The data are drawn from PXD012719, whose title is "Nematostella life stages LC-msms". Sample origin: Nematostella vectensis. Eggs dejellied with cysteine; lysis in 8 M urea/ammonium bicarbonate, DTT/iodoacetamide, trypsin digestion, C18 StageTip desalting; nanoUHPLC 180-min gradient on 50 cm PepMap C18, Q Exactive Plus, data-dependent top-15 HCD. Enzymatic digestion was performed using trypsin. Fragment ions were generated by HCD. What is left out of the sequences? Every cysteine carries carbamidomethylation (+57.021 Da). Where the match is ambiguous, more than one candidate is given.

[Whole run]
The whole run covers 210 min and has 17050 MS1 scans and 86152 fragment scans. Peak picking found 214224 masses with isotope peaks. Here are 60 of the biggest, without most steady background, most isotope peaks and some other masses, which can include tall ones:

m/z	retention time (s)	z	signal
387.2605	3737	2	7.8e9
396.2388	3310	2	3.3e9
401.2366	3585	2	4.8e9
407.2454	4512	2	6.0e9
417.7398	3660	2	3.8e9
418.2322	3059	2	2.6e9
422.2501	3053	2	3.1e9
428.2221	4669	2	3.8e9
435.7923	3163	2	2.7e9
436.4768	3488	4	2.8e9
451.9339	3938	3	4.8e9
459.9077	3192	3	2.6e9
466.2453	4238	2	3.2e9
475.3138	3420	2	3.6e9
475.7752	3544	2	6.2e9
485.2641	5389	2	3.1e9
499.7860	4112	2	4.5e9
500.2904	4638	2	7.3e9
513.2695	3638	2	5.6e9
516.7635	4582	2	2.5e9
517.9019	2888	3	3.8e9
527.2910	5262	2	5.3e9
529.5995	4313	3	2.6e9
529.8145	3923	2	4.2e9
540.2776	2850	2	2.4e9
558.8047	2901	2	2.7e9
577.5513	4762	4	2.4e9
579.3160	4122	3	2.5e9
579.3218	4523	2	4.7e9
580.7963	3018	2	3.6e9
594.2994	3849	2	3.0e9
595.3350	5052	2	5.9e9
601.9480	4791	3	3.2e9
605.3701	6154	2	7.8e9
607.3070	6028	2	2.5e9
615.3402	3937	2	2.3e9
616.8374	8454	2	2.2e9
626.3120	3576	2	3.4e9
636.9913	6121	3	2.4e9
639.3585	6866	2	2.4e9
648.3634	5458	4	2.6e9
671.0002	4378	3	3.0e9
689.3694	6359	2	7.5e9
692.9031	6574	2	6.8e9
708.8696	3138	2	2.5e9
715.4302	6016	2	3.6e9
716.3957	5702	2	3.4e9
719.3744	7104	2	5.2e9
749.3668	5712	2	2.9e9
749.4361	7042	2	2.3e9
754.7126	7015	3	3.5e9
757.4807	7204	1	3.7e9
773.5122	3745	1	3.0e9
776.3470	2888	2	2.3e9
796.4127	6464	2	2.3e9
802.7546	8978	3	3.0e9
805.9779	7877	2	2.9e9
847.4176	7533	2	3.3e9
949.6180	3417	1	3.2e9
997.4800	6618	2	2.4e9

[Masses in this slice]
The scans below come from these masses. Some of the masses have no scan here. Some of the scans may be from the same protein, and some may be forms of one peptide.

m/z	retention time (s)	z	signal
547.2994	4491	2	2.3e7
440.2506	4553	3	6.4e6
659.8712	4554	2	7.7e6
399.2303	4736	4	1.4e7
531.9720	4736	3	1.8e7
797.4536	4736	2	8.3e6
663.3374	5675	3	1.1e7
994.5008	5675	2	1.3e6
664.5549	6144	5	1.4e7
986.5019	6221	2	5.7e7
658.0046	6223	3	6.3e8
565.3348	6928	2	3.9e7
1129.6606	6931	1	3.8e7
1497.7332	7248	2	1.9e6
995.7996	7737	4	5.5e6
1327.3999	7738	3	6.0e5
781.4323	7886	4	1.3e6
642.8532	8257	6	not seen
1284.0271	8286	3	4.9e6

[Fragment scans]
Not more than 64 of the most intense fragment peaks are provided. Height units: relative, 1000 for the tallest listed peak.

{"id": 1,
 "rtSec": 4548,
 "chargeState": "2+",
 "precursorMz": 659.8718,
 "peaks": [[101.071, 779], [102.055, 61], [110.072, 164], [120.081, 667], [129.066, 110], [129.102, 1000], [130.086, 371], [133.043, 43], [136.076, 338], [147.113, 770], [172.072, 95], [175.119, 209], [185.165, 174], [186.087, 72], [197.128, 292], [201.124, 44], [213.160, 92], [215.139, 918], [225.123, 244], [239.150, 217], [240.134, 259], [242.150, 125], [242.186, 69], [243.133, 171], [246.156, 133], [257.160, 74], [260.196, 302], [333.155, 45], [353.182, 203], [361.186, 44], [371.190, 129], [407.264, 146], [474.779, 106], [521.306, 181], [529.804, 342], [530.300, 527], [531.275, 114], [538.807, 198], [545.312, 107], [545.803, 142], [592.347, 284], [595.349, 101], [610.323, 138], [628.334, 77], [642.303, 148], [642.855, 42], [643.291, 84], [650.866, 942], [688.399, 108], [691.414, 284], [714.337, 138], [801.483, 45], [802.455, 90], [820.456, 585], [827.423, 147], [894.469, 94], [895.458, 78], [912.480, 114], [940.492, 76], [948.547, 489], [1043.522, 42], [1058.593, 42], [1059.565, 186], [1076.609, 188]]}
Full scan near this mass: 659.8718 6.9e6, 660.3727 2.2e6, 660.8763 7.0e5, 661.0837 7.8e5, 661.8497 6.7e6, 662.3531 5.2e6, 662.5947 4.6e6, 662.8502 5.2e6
Annotation: 147.11 = y1, 260.20 = y2, 407.26 = y3, 521.31 = y4, 592.35 = y5, 691.41 = y6, 820.46 = y7, 948.55 = y8, 474.78 = y8 2+, 1076.61 = y9, 538.81 = y9 2+, 595.35 = y10 2+, 243.13 = b2, 371.19 = b3, 628.33 = b5, 912.48 = b8, 129.10 = y1-H2O, 130.09 = y1-NH3, 242.19 = y2-H2O, 802.46 = y7-H2O, 1058.59 = y9-H2O, 529.80 = y9-H2O 2+, 530.30 = y9-NH3 2+, 225.12 = b2-H2O, 353.18 = b3-H2O, 610.32 = b5-H2O, 894.47 = b8-H2O, 895.46 = b8-NH3, 102.06 = a1, 215.14 = a2, 650.87 = parent-H2O 2+, 186.09 = internal-AN, 242.15 = internal-IQ, 257.16 = internal-QK, 333.16 = internal-ANF, 101.07 = immonium Q, 120.08 = immonium F
Proposed sequence: EIQKEVANFLK 0.99
Protein: Elongation factor 1-alpha (NEMVEDRAFT_v1g247215, A7SSW8)

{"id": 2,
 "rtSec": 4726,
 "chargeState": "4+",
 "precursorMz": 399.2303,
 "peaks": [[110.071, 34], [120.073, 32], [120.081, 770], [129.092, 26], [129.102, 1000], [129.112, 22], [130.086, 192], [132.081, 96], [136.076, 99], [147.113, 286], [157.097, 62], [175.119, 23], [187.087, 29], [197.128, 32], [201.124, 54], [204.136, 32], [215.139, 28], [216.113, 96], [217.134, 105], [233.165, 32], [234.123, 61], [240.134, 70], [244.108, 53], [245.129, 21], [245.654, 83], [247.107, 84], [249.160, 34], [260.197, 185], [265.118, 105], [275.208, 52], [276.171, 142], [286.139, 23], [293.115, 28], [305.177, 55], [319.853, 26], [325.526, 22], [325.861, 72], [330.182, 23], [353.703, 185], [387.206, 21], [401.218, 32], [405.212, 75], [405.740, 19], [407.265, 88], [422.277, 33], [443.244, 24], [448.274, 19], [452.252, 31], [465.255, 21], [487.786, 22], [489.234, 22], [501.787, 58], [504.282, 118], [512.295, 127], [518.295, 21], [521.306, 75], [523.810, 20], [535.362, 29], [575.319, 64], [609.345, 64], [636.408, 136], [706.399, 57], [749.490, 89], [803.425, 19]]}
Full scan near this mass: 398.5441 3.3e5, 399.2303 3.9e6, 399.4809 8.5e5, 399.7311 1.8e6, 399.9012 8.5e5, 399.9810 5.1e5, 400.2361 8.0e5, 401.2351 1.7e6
Against scan 1, the neutral mass is about 275.16 Da heavier. The peaks in common include scan 1's y1, y2, y3 and y4. Shifted by that mass: scan 1's b2 to 518.30 (b4 here).
Annotation: 147.11 = y1, 260.20 = y2, 407.27 = y3, 204.14 = y3 2+, 521.31 = y4, 276.17 = b2, 405.21 = b3, 518.30 = b4, 452.25 = b7 2+, 501.79 = b8 2+, 129.10 = y1-H2O, 130.09 = y1-NH3, 504.28 = y4-NH3, 575.32 = y5-NH3, 803.43 = y7-NH3, 387.21 = b3-H2O, 443.24 = b7-H2O 2+, 120.08 = immonium F
Proposed sequence: FKEIQKEVANFLK 0.99
Protein: Elongation factor 1-alpha (NEMVEDRAFT_v1g247215, A7SSW8)

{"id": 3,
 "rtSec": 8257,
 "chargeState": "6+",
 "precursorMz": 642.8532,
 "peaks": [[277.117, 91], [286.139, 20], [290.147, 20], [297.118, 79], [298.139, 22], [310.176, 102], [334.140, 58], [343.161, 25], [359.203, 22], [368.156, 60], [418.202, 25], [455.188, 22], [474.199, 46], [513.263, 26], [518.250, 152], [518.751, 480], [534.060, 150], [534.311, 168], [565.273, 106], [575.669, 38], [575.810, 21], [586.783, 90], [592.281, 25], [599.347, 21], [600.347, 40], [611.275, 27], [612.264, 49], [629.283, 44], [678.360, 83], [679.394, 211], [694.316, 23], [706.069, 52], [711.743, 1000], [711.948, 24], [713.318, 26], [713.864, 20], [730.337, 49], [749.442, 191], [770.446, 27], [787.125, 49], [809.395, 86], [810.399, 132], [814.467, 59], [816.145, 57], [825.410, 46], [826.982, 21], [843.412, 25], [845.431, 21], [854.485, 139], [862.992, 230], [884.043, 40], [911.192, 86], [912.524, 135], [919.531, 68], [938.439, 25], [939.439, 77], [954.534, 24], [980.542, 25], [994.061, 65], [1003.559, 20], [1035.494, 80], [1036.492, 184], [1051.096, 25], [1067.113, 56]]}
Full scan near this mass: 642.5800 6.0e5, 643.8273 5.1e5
Annotation: 310.18 = y2, 679.39 = y18 3+, 1067.11 = y19 2+, 711.74 = y19 3+, 749.44 = y20 3+, 787.13 = y21 3+, 816.15 = y22 3+, 854.49 = y23 3+, 911.19 = y25 3+, 629.28 = b7, 730.34 = b8, 843.41 = b9, 845.43 = y7-NH3, 297.12 = b3-H2O, 368.16 = b4-H2O, 455.19 = b5-H2O, 611.28 = b7-H2O, 612.26 = b7-NH3, 713.32 = b8-NH3, 825.41 = b9-H2O, 277.12 = internal-FE, 286.14 = internal-GLD, 334.14 = internal-FEG, 343.16 = internal-QDV
Proposed sequence: EANASGVTLFEGLDSILPPSRPSGLPLRLPLQDVYK isolated at M+2 0.90
Protein: Elongation factor 1-alpha (NEMVEDRAFT_v1g247215, A7SSW8)

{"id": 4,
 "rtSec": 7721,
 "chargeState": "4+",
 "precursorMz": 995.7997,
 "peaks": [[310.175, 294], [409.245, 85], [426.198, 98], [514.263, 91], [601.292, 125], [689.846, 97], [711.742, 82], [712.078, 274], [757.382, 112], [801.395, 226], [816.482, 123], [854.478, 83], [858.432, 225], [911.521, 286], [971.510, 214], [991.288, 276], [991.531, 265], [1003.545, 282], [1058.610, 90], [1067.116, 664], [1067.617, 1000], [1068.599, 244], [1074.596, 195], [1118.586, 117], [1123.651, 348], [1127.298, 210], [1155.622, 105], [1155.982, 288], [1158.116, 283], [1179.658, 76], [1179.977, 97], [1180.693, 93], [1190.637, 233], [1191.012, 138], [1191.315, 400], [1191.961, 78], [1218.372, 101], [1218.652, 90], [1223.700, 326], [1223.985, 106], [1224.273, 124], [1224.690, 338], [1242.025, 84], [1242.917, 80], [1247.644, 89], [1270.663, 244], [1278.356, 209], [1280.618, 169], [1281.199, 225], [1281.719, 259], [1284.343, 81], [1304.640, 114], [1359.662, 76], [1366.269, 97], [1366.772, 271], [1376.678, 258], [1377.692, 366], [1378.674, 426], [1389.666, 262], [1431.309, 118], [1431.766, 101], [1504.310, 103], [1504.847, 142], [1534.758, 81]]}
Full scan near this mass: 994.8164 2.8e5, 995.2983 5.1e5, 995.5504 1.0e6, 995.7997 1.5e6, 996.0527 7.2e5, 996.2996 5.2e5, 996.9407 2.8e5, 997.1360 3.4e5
Annotation: 310.18 = y2, 409.25 = y3, 1067.12 = y19 2+, 711.74 = y19 3+, 1123.65 = y20 2+, 1223.70 = y22 2+, 854.48 = y23 3+, 1366.27 = y25 2+, 1504.31 = y27 2+, 1074.60 = y29 3+, 1155.62 = y32 3+, 514.26 = b5, 601.29 = b6, 757.38 = b8, 858.43 = b9, 971.51 = b10, 1118.59 = b11, 1247.64 = b12, 1304.64 = b13, 1190.64 = b23 2+, 1058.61 = y19-NH3 2+, 426.20 = b4-NH3, 801.40 = b16-H2O 2+, 712.08 = y19 3+ 13C, 1067.62 = y19 2+ 13C, 1366.77 = y25 2+ 13C
Proposed sequence: KEANASGVTLFEGLDSILPPSRPSGLPLRLPLQDVYK isolated at M+2 0.90
Protein: Elongation factor 1-alpha (NEMVEDRAFT_v1g247215, A7SSW8)

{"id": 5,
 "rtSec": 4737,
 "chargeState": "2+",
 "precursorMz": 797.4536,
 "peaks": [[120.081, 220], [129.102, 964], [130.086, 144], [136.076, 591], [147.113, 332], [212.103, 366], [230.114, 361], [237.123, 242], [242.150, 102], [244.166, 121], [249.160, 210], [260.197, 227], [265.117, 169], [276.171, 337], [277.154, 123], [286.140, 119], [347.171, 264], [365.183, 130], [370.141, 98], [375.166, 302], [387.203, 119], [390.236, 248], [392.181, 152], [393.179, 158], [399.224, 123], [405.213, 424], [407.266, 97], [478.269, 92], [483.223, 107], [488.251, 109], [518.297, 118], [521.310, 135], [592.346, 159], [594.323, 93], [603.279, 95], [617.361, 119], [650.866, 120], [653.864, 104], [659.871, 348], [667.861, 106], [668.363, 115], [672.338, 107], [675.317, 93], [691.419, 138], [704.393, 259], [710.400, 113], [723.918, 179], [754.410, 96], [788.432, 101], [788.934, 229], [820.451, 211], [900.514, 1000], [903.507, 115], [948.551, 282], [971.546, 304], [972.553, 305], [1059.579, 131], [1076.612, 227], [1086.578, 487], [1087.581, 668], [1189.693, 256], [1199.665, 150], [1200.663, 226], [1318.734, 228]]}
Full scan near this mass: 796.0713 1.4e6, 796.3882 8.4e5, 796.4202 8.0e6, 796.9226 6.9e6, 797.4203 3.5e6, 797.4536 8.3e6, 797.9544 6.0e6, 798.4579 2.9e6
Same neutral mass as scan 2, in a different charge state and at about the same time. Recurring here: scan 2's b2, b3, b4, y1, y2, y3 and y4.
Annotation: 147.11 = y1, 260.20 = y2, 407.27 = y3, 521.31 = y4, 592.35 = y5, 691.42 = y6, 820.45 = y7, 948.55 = y8, 1076.61 = y9, 1189.69 = y10, 1318.73 = y11, 659.87 = y11 2+, 723.92 = y12 2+, 276.17 = b2, 405.21 = b3, 518.30 = b4, 594.32 = b10 2+, 667.86 = b11 2+, 129.10 = y1-H2O, 130.09 = y1-NH3, 390.24 = y3-NH3, 1059.58 = y9-NH3, 650.87 = y11-H2O 2+, 387.20 = b3-H2O, 788.93 = parent-NH3 2+, 120.08 = immonium F, 668.36 = b11 2+ 13C
Proposed sequence: FKEIQKEVANFLK 0.99
Protein: Elongation factor 1-alpha (NEMVEDRAFT_v1g247215, A7SSW8)
Probably co-isolated: GATYLDAPVSGGITAAK (2+, m/z 796.42): 230.11 = b3, 393.18 = b4, 617.36 = y7, 704.39 = y8, 900.51 = y10, 971.55 = y11, 1086.58 = y12, 1199.67 = y13

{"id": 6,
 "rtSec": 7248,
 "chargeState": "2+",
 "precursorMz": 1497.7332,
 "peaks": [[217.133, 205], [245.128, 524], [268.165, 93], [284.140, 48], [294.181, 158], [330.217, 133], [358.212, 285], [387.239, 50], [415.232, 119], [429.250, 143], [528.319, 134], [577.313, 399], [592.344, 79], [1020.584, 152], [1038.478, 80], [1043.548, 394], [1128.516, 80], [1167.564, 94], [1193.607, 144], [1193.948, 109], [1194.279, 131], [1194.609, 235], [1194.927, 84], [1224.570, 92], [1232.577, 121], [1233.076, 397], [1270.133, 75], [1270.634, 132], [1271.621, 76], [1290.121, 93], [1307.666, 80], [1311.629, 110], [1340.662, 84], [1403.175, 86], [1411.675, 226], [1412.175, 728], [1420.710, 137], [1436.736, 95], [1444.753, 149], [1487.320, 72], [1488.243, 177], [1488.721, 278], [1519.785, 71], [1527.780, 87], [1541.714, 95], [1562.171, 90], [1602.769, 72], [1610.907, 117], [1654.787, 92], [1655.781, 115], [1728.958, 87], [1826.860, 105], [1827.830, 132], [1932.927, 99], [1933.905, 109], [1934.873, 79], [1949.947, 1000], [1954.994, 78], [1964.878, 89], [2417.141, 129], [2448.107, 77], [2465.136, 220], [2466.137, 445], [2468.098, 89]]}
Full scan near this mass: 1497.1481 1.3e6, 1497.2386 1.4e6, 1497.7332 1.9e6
Annotation: 294.18 = y2, 577.31 = y4, 1038.48 = y8, 1654.79 = y13, 2465.14 = y21, 1233.08 = y21 2+, 1411.68 = y24 2+, 268.17 = b3, 415.23 = b4, 528.32 = b5, 1826.86 = b17, 1954.99 = b18, 2448.11 = y21-NH3, 1224.57 = y21-NH3 2+, 1403.18 = y24-NH3 2+, 387.24 = a4, 358.21 = internal-PFI, 1412.18 = y24 2+ 13C, 1655.78 = y13 13C, 2466.14 = y21 13C
Proposed sequence: AVPFIPISGFHGDN(deam)MLEKSENMPWFK isolated at M+2 0.80; or something unlisted 0.20
Protein: Elongation factor 1-alpha (NEMVEDRAFT_v1g247215, A7SSW8), if the peptide is right

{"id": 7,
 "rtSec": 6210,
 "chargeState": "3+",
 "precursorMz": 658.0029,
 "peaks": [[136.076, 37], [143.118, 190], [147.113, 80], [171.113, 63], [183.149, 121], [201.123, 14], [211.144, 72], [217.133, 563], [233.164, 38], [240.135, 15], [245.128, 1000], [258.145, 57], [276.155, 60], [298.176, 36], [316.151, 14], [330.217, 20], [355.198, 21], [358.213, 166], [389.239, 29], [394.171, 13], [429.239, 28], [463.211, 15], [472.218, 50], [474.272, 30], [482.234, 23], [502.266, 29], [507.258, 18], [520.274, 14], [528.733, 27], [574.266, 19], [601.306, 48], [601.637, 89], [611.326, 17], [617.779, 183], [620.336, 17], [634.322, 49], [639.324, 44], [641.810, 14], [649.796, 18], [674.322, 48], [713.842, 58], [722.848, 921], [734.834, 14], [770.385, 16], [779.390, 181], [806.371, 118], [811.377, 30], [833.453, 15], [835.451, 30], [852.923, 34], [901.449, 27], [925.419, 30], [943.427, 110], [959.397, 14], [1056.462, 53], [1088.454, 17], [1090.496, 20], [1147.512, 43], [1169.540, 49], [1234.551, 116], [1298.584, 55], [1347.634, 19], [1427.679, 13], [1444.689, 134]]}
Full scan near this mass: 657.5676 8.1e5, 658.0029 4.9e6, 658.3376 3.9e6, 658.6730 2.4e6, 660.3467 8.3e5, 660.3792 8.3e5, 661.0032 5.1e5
Annotation: 147.11 = y1, 276.16 = y2, 389.24 = y3, 634.32 = y5, 806.37 = y7, 943.43 = y8, 472.22 = y8 2+, 1090.50 = y9, 1147.51 = y10, 574.27 = y10 2+, 1234.55 = y11, 617.78 = y11 2+, 1347.63 = y12, 674.32 = y12 2+, 1444.69 = y13, 722.85 = y13 2+, 779.39 = y14 2+, 852.92 = y15 2+, 901.45 = y16 2+, 601.31 = y16 3+, 171.11 = b2, 258.15 = y2-H2O, 502.27 = y4-H2O, 925.42 = y8-H2O, 463.21 = y8-H2O 2+, 713.84 = y13-H2O 2+, 770.39 = y14-H2O 2+, 143.12 = a2, 183.15 = internal-IP-CO, 201.12 = internal-IS, 211.14 = internal-IP, 217.13 = internal-PF-CO, 245.13 = internal-PF, 298.18 = internal-PIS, 355.20 = internal-PISG, 358.21 = internal-PFI, 639.32 = internal-PISGFH, 601.64 = y16 3+ 13C
Proposed sequence: AVPFIPISGFHGDNMLEK 0.99
Protein: Elongation factor 1-alpha (NEMVEDRAFT_v1g247215, A7SSW8)

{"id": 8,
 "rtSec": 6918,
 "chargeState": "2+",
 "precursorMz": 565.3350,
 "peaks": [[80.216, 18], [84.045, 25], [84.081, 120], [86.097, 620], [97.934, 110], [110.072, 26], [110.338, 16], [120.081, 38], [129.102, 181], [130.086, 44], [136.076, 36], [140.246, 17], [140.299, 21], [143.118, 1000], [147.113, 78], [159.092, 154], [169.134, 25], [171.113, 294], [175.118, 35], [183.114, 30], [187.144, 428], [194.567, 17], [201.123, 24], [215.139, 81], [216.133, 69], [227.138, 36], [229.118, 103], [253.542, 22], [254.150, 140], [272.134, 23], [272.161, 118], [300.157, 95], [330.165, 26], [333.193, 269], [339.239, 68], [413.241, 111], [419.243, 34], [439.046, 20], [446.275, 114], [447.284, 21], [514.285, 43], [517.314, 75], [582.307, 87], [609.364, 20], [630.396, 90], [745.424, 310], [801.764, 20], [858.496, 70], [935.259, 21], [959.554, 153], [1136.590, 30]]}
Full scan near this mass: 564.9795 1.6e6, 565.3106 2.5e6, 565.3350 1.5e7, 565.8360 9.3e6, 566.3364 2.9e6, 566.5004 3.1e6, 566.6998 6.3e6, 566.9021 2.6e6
Annotation: 147.11 = y1, 333.19 = y2, 446.28 = y3, 517.31 = y4, 630.40 = y5, 745.42 = y6, 959.55 = y8, 171.11 = b2, 272.16 = b3, 129.10 = y1-H2O, 130.09 = y1-NH3, 254.15 = b3-H2O, 143.12 = a2, 187.14 = internal-IT-CO, 201.12 = internal-ID-CO, 215.14 = internal-IT, 229.12 = internal-ID, 300.16 = internal-DIA, 330.17 = internal-TID, 413.24 = internal-IDIA, 84.08 = immonium K-NH3, 86.10 = immonium L/I, 159.09 = immonium W
Proposed sequence: GITIDIALWK 0.99
Protein: Elongation factor 1-alpha (NEMVEDRAFT_v1g247215, A7SSW8)

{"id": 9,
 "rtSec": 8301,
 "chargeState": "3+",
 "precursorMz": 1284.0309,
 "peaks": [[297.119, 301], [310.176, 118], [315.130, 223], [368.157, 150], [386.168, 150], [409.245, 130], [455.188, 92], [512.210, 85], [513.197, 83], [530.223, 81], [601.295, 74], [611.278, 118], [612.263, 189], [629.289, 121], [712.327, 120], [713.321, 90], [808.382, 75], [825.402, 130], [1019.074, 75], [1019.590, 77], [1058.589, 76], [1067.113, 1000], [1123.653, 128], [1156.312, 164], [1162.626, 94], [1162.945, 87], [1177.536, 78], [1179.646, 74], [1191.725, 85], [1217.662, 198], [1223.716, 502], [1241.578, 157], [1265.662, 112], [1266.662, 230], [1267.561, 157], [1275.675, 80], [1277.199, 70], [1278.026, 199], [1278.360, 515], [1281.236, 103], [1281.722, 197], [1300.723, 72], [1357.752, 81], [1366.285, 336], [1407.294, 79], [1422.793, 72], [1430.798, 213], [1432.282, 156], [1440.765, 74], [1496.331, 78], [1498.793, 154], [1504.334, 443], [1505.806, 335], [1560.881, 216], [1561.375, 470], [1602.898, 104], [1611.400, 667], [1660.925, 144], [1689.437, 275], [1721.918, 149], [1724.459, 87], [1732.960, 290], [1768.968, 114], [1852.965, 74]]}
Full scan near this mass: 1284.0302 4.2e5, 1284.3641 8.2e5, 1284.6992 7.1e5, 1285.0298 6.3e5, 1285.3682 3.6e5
Annotation: 310.18 = y2, 409.25 = y3, 1067.11 = y19 2+, 1123.65 = y20 2+, 1223.72 = y22 2+, 1281.24 = y23 2+, 1366.29 = y25 2+, 1430.80 = y26 2+, 1504.33 = y27 2+, 1560.88 = y28 2+, 1611.40 = y29 2+, 1660.93 = y30 2+, 1689.44 = y31 2+, 1732.96 = y32 2+, 315.13 = b3, 386.17 = b4, 530.22 = b6, 629.29 = b7, 1602.90 = y29-NH3 2+, 1724.46 = y32-NH3 2+, 297.12 = b3-H2O, 368.16 = b4-H2O, 455.19 = b5-H2O, 512.21 = b6-H2O, 513.20 = b6-NH3, 611.28 = b7-H2O, 612.26 = b7-NH3, 712.33 = b8-H2O, 825.40 = b9-H2O, 601.30 = a7, 1278.03 = parent-H2O 3+, 1278.36 = parent-NH3 3+, 1561.38 = y28 2+ 13C
Proposed sequence: EANASGVTLFEGLDSILPPSRPSGLPLRLPLQDVYK 0.90
Protein: Elongation factor 1-alpha (NEMVEDRAFT_v1g247215, A7SSW8)

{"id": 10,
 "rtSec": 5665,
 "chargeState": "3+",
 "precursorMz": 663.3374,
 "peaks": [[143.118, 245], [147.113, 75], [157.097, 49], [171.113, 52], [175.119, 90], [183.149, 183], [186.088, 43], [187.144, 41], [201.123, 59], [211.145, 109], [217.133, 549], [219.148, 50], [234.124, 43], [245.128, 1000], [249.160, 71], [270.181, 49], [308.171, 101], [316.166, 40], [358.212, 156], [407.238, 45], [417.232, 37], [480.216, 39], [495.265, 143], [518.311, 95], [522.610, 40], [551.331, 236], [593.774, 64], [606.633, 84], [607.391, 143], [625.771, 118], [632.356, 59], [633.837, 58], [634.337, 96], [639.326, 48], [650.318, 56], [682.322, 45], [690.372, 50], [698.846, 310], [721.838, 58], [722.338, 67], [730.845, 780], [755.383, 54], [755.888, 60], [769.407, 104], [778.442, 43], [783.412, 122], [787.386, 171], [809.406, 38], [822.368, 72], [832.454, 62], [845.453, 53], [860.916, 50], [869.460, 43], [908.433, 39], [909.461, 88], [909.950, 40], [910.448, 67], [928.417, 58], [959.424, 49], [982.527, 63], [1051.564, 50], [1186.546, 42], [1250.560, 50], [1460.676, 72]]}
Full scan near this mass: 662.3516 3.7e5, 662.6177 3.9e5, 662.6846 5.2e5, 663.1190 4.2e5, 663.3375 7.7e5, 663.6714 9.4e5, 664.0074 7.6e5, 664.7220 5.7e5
Compared with scan 7, the neutral mass is about 16.00 Da heavier. Recurring here: scan 7's b2 and y1. Moved by the same mass, divided by the ion's charge: that scan's y5 to 650.32, y7 to 822.37, y8 to 959.42, y8 2+ to 480.22, y11 to 1250.56.
Annotation: 147.11 = y1, 650.32 = y5, 822.37 = y7, 959.42 = y8, 480.22 = y8 2+, 1250.56 = y11, 625.77 = y11 2+, 682.32 = y12 2+, 1460.68 = y13, 730.85 = y13 2+, 787.39 = y14 2+, 860.92 = y15 2+, 606.63 = y16 3+, 171.11 = b2, 1186.55 = y11-CH4SO, 593.77 = y11-CH4SO 2+, 698.85 = y13-CH4SO 2+, 721.84 = y13-H2O 2+, 722.34 = y13-NH3 2+, 143.12 = a2, 358.21 = internal-PFI, 639.33 = internal-PISGFH
Proposed sequence: AVPFIPISGFHGDNM(ox)LEK 0.99
Protein: Elongation factor 1-alpha (NEMVEDRAFT_v1g247215, A7SSW8)

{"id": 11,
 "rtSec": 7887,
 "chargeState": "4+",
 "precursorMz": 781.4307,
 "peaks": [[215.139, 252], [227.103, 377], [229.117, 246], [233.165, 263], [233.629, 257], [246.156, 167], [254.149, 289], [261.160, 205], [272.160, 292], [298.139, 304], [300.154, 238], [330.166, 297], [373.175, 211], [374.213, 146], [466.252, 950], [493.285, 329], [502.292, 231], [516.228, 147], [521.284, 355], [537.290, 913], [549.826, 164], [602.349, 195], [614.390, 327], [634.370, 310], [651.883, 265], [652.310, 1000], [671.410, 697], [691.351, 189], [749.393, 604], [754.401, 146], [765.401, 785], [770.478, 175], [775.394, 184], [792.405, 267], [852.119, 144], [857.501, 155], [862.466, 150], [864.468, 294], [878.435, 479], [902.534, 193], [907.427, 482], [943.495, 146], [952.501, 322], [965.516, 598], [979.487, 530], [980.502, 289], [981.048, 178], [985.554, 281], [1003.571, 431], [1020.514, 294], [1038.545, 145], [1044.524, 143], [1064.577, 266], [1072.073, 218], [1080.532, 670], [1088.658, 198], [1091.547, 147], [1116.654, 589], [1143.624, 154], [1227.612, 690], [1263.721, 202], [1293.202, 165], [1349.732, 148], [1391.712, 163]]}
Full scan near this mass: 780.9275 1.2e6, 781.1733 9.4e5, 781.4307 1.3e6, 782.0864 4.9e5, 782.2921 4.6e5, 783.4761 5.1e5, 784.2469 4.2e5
Annotation: 466.25 = y4, 233.63 = y4 2+, 537.29 = y5, 652.31 = y6, 765.40 = y7, 864.47 = y8, 965.52 = y9, 1064.58 = y10, 272.16 = b3, 254.15 = b3-H2O, 300.15 = internal-DIA, 330.17 = internal-TID
Proposed sequence: GITIDIALWKFETLKYYVTVIDAPGHR isolated at M+3 0.90
Protein: Elongation factor 1-alpha (NEMVEDRAFT_v1g247215, A7SSW8)

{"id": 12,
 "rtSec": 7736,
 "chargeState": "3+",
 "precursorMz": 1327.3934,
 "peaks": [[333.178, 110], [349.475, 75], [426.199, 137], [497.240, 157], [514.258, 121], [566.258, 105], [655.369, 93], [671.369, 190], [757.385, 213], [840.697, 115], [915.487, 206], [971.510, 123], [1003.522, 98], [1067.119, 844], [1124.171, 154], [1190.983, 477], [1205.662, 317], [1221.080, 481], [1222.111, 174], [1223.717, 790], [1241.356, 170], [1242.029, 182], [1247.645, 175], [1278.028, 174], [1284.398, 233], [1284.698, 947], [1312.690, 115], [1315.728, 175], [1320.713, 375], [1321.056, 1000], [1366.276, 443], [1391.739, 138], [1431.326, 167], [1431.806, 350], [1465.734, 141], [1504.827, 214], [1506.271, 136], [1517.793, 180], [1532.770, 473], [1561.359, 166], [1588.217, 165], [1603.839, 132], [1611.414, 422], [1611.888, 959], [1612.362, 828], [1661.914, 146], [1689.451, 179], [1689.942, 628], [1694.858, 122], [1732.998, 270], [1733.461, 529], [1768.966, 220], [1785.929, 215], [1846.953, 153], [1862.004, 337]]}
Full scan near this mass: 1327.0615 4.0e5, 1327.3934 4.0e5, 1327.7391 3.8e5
Annotation: 1067.12 = y19 2+, 1223.72 = y22 2+, 1366.28 = y25 2+, 1611.41 = y29 2+, 1689.45 = y31 2+, 514.26 = b5, 757.39 = b8, 971.51 = b10, 1247.65 = b12, 1532.77 = b15, 426.20 = b4-NH3, 497.24 = b5-NH3, 1320.71 = parent-H2O 3+, 1321.06 = parent-NH3 3+, 1689.94 = y31 2+ 13C
Proposed sequence: KEANASGVTLFEGLDSILPPSRPSGLPLRLPLQDVYK isolated at M+2 0.60; or something unlisted 0.40
Protein: Elongation factor 1-alpha (NEMVEDRAFT_v1g247215, A7SSW8), if the peptide is right

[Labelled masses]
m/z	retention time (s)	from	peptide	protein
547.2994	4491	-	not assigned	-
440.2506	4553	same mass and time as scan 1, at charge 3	EIQKEVANFLK	Elongation factor 1-alpha (A7SSW8)
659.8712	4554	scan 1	EIQKEVANFLK	Elongation factor 1-alpha (A7SSW8)
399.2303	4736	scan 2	FKEIQKEVANFLK	Elongation factor 1-alpha (A7SSW8)
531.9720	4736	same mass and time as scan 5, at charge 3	FKEIQKEVANFLK	Elongation factor 1-alpha (A7SSW8)
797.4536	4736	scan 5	FKEIQKEVANFLK	Elongation factor 1-alpha (A7SSW8)
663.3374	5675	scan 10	AVPFIPISGFHGDNM(ox)LEK	Elongation factor 1-alpha (A7SSW8)
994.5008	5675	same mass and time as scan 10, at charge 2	AVPFIPISGFHGDNM(ox)LEK	Elongation factor 1-alpha (A7SSW8)
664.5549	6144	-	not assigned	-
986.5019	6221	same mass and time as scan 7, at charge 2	AVPFIPISGFHGDNMLEK	Elongation factor 1-alpha (A7SSW8)
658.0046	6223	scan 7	AVPFIPISGFHGDNMLEK	Elongation factor 1-alpha (A7SSW8)
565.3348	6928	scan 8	GITIDIALWK	Elongation factor 1-alpha (A7SSW8)
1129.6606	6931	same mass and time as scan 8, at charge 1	GITIDIALWK	Elongation factor 1-alpha (A7SSW8)
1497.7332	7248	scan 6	AVPFIPISGFHGDN(deam)MLEKSENMPWFK isolated at M+2 (uncertain)	Elongation factor 1-alpha (A7SSW8), if the peptide is right
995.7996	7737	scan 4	KEANASGVTLFEGLDSILPPSRPSGLPLRLPLQDVYK isolated at M+2	Elongation factor 1-alpha (A7SSW8)
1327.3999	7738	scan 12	KEANASGVTLFEGLDSILPPSRPSGLPLRLPLQDVYK isolated at M+2 (uncertain)	Elongation factor 1-alpha (A7SSW8), if the peptide is right
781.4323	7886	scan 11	GITIDIALWKFETLKYYVTVIDAPGHR isolated at M+3	Elongation factor 1-alpha (A7SSW8)
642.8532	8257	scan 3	EANASGVTLFEGLDSILPPSRPSGLPLRLPLQDVYK isolated at M+2	Elongation factor 1-alpha (A7SSW8)
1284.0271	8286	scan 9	EANASGVTLFEGLDSILPPSRPSGLPLRLPLQDVYK	Elongation factor 1-alpha (A7SSW8)

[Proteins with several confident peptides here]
- Scans 1, 2, 3, 4, 5, 7, 8, 9, 10 and 11: 7 peptides of Elongation factor 1-alpha (NEMVEDRAFT_v1g247215, A7SSW8). These scans cover residues 70-96, 167-179, 187-204 and 225-261 of its 472 residues. Scans 6 and 12 may belong here too.